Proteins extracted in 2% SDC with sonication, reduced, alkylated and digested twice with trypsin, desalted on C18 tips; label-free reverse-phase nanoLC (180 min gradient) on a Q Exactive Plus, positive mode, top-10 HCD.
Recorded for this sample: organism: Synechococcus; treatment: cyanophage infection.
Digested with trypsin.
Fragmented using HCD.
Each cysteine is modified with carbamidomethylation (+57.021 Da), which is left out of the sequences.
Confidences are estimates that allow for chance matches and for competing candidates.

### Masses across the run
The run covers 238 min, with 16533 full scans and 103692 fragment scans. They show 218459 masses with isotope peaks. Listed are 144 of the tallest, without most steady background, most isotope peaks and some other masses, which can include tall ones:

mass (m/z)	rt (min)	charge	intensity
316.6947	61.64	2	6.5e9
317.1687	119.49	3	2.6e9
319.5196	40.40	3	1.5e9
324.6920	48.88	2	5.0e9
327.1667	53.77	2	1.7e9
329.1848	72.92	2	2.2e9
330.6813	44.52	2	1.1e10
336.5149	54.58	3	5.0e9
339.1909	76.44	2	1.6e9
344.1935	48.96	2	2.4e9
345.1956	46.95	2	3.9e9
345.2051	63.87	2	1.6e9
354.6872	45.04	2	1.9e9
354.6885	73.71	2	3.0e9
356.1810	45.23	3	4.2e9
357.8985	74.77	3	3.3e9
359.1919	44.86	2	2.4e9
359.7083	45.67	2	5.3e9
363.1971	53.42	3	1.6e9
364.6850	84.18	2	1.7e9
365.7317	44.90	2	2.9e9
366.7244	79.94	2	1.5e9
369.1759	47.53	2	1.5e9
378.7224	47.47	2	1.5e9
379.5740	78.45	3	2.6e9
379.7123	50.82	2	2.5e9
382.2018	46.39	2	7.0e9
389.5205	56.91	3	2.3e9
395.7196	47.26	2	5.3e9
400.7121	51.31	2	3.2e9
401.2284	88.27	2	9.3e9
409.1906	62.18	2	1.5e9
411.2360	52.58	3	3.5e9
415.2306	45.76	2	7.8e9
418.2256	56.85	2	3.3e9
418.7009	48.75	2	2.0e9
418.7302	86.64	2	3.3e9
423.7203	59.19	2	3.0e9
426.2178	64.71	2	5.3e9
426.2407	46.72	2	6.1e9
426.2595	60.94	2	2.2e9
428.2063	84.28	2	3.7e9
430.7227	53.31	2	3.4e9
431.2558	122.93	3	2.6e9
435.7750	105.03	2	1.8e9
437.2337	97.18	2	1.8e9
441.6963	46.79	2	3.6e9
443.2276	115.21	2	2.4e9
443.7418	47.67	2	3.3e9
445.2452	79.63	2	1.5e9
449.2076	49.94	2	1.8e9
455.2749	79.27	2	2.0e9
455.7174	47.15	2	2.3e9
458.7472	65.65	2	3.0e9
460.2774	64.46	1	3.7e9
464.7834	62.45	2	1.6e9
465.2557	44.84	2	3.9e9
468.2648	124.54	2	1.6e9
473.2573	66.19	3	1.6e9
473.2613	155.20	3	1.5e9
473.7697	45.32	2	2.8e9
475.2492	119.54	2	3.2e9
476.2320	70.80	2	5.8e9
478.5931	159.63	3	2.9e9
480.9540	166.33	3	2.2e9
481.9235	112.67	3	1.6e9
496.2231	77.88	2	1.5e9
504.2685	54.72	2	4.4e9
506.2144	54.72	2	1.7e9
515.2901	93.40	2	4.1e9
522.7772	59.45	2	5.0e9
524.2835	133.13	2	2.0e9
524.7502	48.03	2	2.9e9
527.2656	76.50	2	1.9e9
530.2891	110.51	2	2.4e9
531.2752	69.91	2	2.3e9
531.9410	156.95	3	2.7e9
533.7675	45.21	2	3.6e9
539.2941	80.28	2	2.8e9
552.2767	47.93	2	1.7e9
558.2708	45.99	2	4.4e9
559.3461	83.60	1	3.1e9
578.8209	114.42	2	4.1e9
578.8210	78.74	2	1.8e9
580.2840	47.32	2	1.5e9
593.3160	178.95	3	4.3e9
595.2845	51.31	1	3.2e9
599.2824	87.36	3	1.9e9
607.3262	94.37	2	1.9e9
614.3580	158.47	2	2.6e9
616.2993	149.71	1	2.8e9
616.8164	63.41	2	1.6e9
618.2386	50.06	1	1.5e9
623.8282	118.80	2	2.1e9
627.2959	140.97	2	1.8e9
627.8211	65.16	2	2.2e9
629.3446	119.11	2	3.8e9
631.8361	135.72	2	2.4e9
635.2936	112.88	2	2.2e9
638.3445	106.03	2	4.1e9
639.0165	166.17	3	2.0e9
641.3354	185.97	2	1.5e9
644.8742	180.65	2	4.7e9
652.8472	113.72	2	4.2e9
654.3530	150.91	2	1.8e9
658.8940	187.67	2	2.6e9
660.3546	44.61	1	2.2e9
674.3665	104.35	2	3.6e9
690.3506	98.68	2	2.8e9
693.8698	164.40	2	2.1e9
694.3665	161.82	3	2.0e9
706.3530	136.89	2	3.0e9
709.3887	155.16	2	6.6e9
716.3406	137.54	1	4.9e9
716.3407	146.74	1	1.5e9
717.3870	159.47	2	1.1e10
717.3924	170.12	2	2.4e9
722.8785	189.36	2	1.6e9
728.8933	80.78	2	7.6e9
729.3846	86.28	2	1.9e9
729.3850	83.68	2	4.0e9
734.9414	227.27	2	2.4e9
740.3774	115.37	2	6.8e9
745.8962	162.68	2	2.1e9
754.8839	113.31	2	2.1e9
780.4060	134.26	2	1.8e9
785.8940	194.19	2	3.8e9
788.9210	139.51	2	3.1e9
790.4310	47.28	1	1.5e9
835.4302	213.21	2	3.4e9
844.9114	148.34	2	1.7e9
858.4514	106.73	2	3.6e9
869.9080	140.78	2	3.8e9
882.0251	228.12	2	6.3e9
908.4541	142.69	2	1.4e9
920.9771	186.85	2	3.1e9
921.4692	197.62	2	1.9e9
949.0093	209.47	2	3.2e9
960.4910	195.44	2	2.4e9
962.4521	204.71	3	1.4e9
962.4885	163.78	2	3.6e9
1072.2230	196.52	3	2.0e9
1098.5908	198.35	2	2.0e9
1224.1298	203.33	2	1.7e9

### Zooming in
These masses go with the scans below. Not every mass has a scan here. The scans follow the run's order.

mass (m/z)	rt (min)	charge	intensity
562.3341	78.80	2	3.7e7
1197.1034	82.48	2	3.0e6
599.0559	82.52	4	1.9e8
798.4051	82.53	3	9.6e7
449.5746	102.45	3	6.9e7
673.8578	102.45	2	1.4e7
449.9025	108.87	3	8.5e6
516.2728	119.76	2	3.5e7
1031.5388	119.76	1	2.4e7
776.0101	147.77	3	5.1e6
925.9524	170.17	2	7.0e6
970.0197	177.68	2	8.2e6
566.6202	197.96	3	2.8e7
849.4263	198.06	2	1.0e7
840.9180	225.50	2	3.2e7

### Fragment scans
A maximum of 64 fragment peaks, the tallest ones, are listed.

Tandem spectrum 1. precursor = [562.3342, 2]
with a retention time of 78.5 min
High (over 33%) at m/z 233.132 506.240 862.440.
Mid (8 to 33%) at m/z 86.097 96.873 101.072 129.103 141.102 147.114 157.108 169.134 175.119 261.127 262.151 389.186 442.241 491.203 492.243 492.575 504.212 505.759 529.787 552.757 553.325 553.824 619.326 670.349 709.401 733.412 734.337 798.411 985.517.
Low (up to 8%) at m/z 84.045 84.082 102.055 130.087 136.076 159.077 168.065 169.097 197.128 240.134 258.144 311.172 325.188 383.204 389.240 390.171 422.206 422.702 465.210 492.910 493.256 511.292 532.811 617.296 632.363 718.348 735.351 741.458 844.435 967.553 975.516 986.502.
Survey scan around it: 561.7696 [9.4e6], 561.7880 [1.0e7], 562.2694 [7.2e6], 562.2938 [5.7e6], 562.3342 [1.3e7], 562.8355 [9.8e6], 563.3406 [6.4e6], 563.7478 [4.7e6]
First choice: RPEPVVASLR
Confidence in the match: 90%
Assigned peaks: 553.82: prec-NH3++, 175.12: y1, 86.10: Imm-L/I, 553.33: prec-H2O++, 157.11: y1-H2O, 84.05: Imm-E-H2O, 741.46: y7, 383.20: b3, 102.06: Imm-E, 967.55: y9
Likely co-fragmented peptide: M[Oxidation]IETSGVIEK [z=2] - 147.11: y1, 261.13: b2, 389.24: y3, 390.17: b3, 632.36: y6, 733.41: y7, 734.34: b7

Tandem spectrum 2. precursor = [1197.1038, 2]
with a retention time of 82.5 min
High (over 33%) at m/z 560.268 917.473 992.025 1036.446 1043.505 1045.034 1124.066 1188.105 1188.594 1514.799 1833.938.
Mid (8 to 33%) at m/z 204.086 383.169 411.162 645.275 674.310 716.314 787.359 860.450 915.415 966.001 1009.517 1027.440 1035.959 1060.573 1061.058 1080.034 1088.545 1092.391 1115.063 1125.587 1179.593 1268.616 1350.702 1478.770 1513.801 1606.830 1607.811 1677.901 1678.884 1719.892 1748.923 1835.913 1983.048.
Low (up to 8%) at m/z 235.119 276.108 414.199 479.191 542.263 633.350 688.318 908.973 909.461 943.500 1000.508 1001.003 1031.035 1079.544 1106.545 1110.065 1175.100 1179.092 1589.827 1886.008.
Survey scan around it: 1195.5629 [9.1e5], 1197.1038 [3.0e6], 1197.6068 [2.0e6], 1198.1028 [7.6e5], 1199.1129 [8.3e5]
First choice: GSEHPHAAQKPQPLQLNPSASAQ
Confidence in the match: 99%
Assigned peaks: 560.27: y6, 1188.59: prec-NH3++, 1124.07: b22++, 1833.94: b17, 1043.51: b10, 1045.03: b20++, 1188.11: prec-H2O++, 992.03: y19++, 917.47: b17++, 411.16: b4, 1350.70: y13, 1268.62: b12, 1125.59: y11, 1088.55: b21++, 1983.05: y19, 915.42: b9, 1478.77: b14, 674.31: y7, 1719.89: b16, 716.31: b7, 645.28: b6, 1606.83: b15, 1115.06: b22-H2O++, 787.36: b8, 1080.03: b21-NH3++, 383.17: a4, 1677.90: y16, 1009.52: b19++, 1748.92: y17, 860.45: b16++, 966.00: b18++, 1079.54: b21-H2O++, 414.20: int(PSASA), 1001.00: b19-NH3++, 1589.83: y15-NH3, 688.32: a7, 633.35: int(PHAAQK), 943.50: y18++, 1886.01: y18, 235.12: int(HP), 542.26: y6-H2O, 1000.51: b19-H2O++

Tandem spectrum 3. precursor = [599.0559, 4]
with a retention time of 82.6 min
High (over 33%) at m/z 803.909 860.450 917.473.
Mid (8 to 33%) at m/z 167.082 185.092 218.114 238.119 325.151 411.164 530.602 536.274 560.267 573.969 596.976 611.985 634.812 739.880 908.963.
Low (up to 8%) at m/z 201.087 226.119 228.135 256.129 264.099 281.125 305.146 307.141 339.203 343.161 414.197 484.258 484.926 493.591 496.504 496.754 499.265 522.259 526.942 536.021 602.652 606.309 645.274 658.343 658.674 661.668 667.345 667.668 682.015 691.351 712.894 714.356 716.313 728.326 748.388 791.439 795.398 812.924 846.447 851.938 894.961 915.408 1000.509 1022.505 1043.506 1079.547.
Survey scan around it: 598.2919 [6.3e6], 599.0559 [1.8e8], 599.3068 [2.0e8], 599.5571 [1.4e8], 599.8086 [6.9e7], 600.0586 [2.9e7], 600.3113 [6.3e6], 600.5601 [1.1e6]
The same neutral mass as scan 2, at another charge and at about the same time. Recurring here: that scan's b4, b6, b7, b9, b10, b16++, b17++ and y6.
First choice: GSEHPHAAQKPQPLQLNPSASAQ
Confidence in the match: 99%
Assigned peaks: 917.47: b17++, 860.45: b16++, 803.91: b15++, 536.27: b15+++, 218.11: y2, 611.99: b17+++, 573.97: b16+++, 908.96: b17-NH3++, 167.08: int(PS-H2O), 739.88: b14++, 560.27: y6, 238.12: int(PSA-H2O), 411.16: b4, 185.09: int(PS), 634.81: b12++, 228.14: int(LN), 201.09: y2-NH3, 343.16: int(PSAS), 915.41: b9, 795.40: b15-NH3++, 851.94: b16-NH3++, 493.59: b14+++, 1079.55: b21-H2O++, 339.20: int(QPL), 226.12: int(PQ), 256.13: int(PSA), 645.27: b6, 305.15: y3, 1000.51: b19-H2O++, 716.31: b7, 522.26: b10++, 414.20: int(PSASA), 1043.51: b10

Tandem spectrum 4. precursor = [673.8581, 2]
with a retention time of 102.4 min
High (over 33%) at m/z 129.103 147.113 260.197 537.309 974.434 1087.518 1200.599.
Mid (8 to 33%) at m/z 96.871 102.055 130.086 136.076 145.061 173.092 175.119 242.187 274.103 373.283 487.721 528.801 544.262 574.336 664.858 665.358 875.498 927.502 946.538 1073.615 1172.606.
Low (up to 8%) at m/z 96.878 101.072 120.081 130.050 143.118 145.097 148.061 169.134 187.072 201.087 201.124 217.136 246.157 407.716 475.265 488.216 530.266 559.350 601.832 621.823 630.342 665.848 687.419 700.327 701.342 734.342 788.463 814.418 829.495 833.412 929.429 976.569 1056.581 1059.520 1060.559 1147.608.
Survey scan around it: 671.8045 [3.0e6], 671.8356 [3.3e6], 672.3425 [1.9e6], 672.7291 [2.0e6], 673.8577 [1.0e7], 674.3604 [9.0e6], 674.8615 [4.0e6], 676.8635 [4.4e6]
First choice: SGEPFNRGEILK
Confidence in the match: 99%
Assigned peaks: 537.31: y9++, 147.11: y1, 129.10: y1-H2O, 260.20: y2, 1087.52: b10, 1200.60: b11, 974.43: b9, 1073.62: y9, 130.09: y1-NH3, 102.06: Imm-E, 145.06: b2, 274.10: b3, 487.72: b9++, 544.26: b10++, 665.36: prec-H2O++ M+1, 373.28: y3, 664.86: prec-H2O++, 528.80: y9-NH3++, 242.19: y2-H2O, 1172.61: a11, 701.34: int(PFNRGE), 1059.52: a10, 120.08: Imm-F, 601.83: y10++, 621.82: y11-NH3++, 559.35: y5, 187.07: int(GE), 1056.58: y9-NH3, 630.34: y11++, 829.50: y7, 488.22: int(EPFN)
Likely co-fragmented peptide: ISSNASTIVASAAR [z=2] - 175.12: y1, 201.12: b2, 246.16: y2, 475.27: y5, 687.42: y7, 788.46: y8, 875.50: y9, 946.54: y10, 1147.61: y12

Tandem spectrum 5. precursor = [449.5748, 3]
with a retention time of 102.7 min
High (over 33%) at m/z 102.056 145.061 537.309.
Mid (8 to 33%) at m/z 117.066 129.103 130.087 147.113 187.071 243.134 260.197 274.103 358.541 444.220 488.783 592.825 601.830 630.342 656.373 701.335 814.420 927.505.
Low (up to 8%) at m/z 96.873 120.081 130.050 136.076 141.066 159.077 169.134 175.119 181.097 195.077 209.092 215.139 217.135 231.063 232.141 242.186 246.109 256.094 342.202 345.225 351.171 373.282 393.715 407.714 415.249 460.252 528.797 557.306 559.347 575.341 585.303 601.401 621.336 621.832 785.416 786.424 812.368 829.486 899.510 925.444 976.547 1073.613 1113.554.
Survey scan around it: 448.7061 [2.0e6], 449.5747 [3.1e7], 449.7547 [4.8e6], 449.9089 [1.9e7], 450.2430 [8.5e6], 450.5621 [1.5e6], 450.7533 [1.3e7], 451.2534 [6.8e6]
Same neutral mass as scan 4, at another charge and at about the same time. The peaks in common include that scan's y2, y3, y5, y7, y9, y9++, y10++ and y11++.
First choice: SGEPFNRGEILK
Confidence in the match: 99%
Assigned peaks: 537.31: y9++, 145.06: b2, 102.06: Imm-E, 147.11: y1, 117.07: a2, 630.34: y11++, 129.10: y1-H2O, 358.54: y9+++, 130.09: y1-NH3, 243.13: int(EI), 701.34: int(PFNRGE), 187.07: int(GE), 274.10: b3, 488.78: y8++, 592.83: y10-H2O++, 601.83: y10++, 260.20: y2, 215.14: int(EI-CO), 120.08: Imm-F, 415.25: y7++, 528.80: y9-NH3++, 373.28: y3, 256.09: b3-H2O, 246.11: a3, 621.83: y11-NH3++, 1073.61: y9, 829.49: y7, 621.34: y11-H2O++, 159.08: int(GE-CO), 559.35: y5, 242.19: y2-H2O

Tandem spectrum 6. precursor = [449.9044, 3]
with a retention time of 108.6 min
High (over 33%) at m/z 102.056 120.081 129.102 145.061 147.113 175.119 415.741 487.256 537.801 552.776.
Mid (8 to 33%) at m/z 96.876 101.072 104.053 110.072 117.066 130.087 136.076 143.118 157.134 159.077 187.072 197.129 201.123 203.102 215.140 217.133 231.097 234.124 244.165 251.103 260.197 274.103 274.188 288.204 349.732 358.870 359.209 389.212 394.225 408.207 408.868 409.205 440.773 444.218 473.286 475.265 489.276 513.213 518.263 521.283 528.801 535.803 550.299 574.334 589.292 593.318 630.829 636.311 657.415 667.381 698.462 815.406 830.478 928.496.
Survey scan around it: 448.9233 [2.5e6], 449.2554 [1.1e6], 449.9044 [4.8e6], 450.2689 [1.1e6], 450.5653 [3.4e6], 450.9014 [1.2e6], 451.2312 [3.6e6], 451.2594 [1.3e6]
Relative to scan 5, this peptide measures about 0.99 Da heavier. The peaks in common include scan 5's b2, b3, y1 and y2. Shifted by that mass, divided by the ion's charge: scan 5's y7 to 830.48, y7++ to 415.74, y8++ to 489.28, y9++ to 537.80, y9+++ to 358.87.
First choice: SGEPFN[Deamidated]RGEILK
Confidence in the match: 90%
Assigned peaks: 537.80: y9++, 120.08: Imm-F, 102.06: Imm-E, 145.06: b2, 415.74: y7++, 129.10: y1-H2O, 147.11: y1, 130.09: y1-NH3, 117.07: a2, 358.87: y9+++, 630.83: y11++, 593.32: y10-H2O++, 489.28: y8++, 274.10: b3, 260.20: y2, 830.48: y7, 528.80: y9-H2O++

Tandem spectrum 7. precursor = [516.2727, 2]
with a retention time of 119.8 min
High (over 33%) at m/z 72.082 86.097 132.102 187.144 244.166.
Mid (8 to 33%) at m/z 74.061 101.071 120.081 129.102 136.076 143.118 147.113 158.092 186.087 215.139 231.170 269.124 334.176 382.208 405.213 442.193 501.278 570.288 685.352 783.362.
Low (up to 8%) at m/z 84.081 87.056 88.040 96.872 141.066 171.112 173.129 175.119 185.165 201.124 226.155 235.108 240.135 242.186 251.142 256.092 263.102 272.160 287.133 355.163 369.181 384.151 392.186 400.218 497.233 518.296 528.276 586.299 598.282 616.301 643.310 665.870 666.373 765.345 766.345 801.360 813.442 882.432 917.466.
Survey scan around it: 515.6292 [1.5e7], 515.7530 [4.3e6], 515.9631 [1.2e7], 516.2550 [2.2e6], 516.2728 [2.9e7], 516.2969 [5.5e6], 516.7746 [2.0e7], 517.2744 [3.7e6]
First choice: NATIQDGTVI
Confidence in the match: 99%
Assigned peaks: 72.08: Imm-V, 86.10: Imm-L/I, 187.14: int(TI-CO), 132.10: y1, 231.17: y2, 783.36: b8-H2O, 186.09: b2, 215.14: int(TI), 74.06: Imm-T, 158.09: a2, 269.12: b3-H2O, 101.07: Imm-Q, 382.21: b4-H2O, 287.13: b3, 201.12: int(TV), 88.04: Imm-D, 400.22: b4, 173.13: int(TV-CO), 87.06: a1, 528.28: b5, 643.31: b6, 882.43: b9-H2O

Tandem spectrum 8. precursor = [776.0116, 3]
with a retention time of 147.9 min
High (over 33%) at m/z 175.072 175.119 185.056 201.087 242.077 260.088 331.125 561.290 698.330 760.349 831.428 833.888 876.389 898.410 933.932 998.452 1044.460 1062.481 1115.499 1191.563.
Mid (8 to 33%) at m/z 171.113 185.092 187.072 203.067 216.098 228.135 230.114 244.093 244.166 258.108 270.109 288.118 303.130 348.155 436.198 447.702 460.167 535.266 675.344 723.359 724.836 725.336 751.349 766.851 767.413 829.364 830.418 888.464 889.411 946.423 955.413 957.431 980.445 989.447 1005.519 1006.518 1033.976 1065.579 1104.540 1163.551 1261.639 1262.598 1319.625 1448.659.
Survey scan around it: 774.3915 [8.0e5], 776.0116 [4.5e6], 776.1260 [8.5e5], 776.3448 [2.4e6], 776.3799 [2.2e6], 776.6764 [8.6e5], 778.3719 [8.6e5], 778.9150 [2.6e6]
First choice: DSGAEAEFAEQSSESKEHAGLF
Confidence in the match: 99%
Assigned peaks: 242.08: b3-H2O, 933.93: y17++, 998.45: y18++, 260.09: b3, 833.89: y15++, 898.41: y16++, 331.13: b4, 175.07: a2, 1062.48: y20++, 185.06: b2-H2O, 760.35: y14++, 1191.56: y11, 201.09: int(AE), 203.07: b2, 1104.54: y10, 989.45: y18-H2O++, 725.34: y13++ M+1, 216.10: int(QS), 171.11: int(GL), 348.16: int(AEF), 724.84: y13++, 258.11: int(EQ), 1033.98: y19++, 888.46: y8, 460.17: b5, 1319.63: y12, 1448.66: y13, 230.11: int(EQ-CO), 303.13: a4, 889.41: y16-H2O++, 751.35: y14-H2O++

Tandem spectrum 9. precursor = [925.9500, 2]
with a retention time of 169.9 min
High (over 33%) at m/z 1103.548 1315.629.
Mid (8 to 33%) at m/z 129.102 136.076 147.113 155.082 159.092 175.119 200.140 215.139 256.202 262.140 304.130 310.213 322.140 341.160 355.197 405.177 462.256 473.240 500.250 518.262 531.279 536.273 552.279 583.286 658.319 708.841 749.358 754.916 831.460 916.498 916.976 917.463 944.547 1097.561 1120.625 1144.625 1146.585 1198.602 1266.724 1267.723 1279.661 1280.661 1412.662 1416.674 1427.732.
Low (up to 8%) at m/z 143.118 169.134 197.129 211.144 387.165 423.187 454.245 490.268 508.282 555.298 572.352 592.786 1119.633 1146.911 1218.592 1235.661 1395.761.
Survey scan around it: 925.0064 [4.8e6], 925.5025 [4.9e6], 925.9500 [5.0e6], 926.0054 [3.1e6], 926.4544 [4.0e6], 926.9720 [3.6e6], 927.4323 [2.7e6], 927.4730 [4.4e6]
First choice: YGTLTPDPGSIFENSPR
Confidence in the match: 99%
Assigned peaks: 1315.63: y12, 1103.55: y10, 518.26: b5-H2O, 322.14: b3, 658.32: y12++, 136.08: Imm-Y, 1416.67: y13, 552.28: y10++, 304.13: b3-H2O, 708.84: y13++, 536.27: b5, 175.12: y1, 749.36: y6, 155.08: int(PG), 215.14: int(TL), 355.20: int(PGSI), 197.13: int(TL-H2O)

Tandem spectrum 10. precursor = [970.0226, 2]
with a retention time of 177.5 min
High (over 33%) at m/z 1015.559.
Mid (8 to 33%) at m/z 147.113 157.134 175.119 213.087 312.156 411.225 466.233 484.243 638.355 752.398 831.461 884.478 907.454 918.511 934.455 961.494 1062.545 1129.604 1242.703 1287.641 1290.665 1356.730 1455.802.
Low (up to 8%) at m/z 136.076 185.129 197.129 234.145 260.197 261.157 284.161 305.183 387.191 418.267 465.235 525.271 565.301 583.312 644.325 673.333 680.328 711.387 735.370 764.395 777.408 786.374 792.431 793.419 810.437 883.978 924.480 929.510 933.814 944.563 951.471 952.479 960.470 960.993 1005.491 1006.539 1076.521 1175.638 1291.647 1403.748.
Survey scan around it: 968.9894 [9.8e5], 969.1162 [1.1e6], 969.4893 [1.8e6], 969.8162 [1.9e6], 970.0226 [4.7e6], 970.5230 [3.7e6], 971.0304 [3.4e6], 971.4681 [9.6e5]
First choice: TAPDVVNLNPPFAANLASK
Confidence in the match: 99%
Assigned peaks: 1015.56: y10, 1129.60: y11, 312.16: int(PDV), 1356.73: y13, 213.09: int(PD), 411.23: int(PDVV), 466.23: b5-H2O, 907.45: b9-NH3, 157.13: int(LA-CO), 484.24: b5, 884.48: y17++ M+1, 147.11: y1, 638.36: int(PDVVNL), 1455.80: y14, 918.51: y9, 565.30: y11++, 185.13: int(LA), 525.27: int(PDVVN), 810.44: b8, 883.98: y17++, 583.31: b6, 793.42: b8-NH3, 792.43: b8-H2O, 924.48: b9, 305.18: y3, 418.27: y4, 680.33: b7-NH3, 234.15: y2

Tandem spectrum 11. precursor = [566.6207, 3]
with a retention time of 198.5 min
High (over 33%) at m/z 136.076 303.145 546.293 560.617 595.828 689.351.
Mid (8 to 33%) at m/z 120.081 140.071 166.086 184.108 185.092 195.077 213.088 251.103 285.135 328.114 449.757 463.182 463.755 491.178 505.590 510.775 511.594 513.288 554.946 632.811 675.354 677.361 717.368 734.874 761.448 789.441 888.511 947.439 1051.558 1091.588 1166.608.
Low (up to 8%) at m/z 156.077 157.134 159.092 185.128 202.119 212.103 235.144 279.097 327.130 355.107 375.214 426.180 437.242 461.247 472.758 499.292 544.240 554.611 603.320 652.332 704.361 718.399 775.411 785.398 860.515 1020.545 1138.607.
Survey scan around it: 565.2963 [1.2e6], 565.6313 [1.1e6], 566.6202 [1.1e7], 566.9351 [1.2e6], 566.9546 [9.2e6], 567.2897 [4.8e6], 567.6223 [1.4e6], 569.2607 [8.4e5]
First choice: QTDYVAFRPFGIHF
Confidence in the match: 99%
Assigned peaks: 136.08: Imm-Y, 560.62: prec-H2O+++, 546.29: y9++, 303.15: y2, 595.83: y10++, 689.35: b12-H2O++, 632.81: b11-H2O++, 734.87: y12++, 677.36: y11++, 120.08: Imm-F, 491.18: b4-NH3, 510.78: y8++, 251.10: int(DY-CO), 717.37: y6, 213.09: b2-NH3, 285.14: y2-H2O, 328.11: b3-NH3, 166.09: y1, 1091.59: y9, 212.10: b2-H2O, 375.21: int(AFR), 785.40: y13++, 437.24: y7++, 279.10: int(DY), 327.13: b3-H2O, 1020.55: y8, 202.12: a2

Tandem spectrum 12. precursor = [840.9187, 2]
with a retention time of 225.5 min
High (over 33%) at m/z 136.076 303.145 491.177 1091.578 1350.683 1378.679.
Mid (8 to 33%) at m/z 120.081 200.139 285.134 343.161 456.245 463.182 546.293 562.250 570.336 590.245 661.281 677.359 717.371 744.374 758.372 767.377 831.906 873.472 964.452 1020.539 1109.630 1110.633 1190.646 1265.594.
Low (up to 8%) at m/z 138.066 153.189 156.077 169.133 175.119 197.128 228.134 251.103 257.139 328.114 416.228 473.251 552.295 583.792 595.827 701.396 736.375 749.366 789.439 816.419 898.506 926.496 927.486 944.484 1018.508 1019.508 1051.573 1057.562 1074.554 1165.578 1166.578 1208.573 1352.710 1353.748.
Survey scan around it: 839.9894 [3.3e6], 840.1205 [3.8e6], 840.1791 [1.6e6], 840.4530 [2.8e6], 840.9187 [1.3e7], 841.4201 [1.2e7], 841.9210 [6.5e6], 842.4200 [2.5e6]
Against scan 11, this peptide measures about 17.02 Da lighter. Recurring here: scan 11's y2, y6, y8, y9, y9++, y10++ and y11++.
First choice: [Gln->pyro-Glu]-QTDYVAFRPFGIHF
Confidence in the match: 90%
Assigned peaks: 303.15: y2, 1378.68: b12, 136.08: Imm-Y, 1091.58: y9, 491.18: b4, 1350.68: a12, 463.18: a4, 758.37: b13++, 590.25: b5, 1020.54: y8, 677.36: y11++, 1265.59: b11, 964.45: b8, 285.13: y2-H2O, 717.37: y6, 120.08: Imm-F, 831.91: prec-H2O++, 873.47: y7, 1190.65: y10, 661.28: b6, 562.25: a5, 546.29: y9++, 473.25: y4, 595.83: y10++, 328.11: b3, 1208.57: b10, 1074.55: y9-NH3, 552.30: int(PFGIH), 416.23: y3, 749.37: b13-H2O++
Likely co-fragmented peptide: RLPNFFENFPVVLQDEQGIVR [z=3] - 175.12: y1, 701.40: y6, 816.42: y7, 944.48: y8, 1018.51: b8, 1057.56: y9, 1165.58: b9

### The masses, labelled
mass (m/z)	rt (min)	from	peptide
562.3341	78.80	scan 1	RPEPVVASLR
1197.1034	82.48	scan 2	GSEHPHAAQKPQPLQLNPSASAQ
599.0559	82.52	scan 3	GSEHPHAAQKPQPLQLNPSASAQ
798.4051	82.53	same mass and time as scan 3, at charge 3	GSEHPHAAQKPQPLQLNPSASAQ
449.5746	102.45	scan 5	SGEPFNRGEILK
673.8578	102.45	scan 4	SGEPFNRGEILK
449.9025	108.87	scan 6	SGEPFN[Deamidated]RGEILK
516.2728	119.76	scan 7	NATIQDGTVI
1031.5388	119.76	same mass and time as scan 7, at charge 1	NATIQDGTVI
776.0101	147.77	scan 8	DSGAEAEFAEQSSESKEHAGLF
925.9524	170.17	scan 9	YGTLTPDPGSIFENSPR
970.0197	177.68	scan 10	TAPDVVNLNPPFAANLASK
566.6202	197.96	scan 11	QTDYVAFRPFGIHF
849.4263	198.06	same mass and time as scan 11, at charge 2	QTDYVAFRPFGIHF
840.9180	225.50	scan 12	[Gln->pyro-Glu]-QTDYVAFRPFGIHF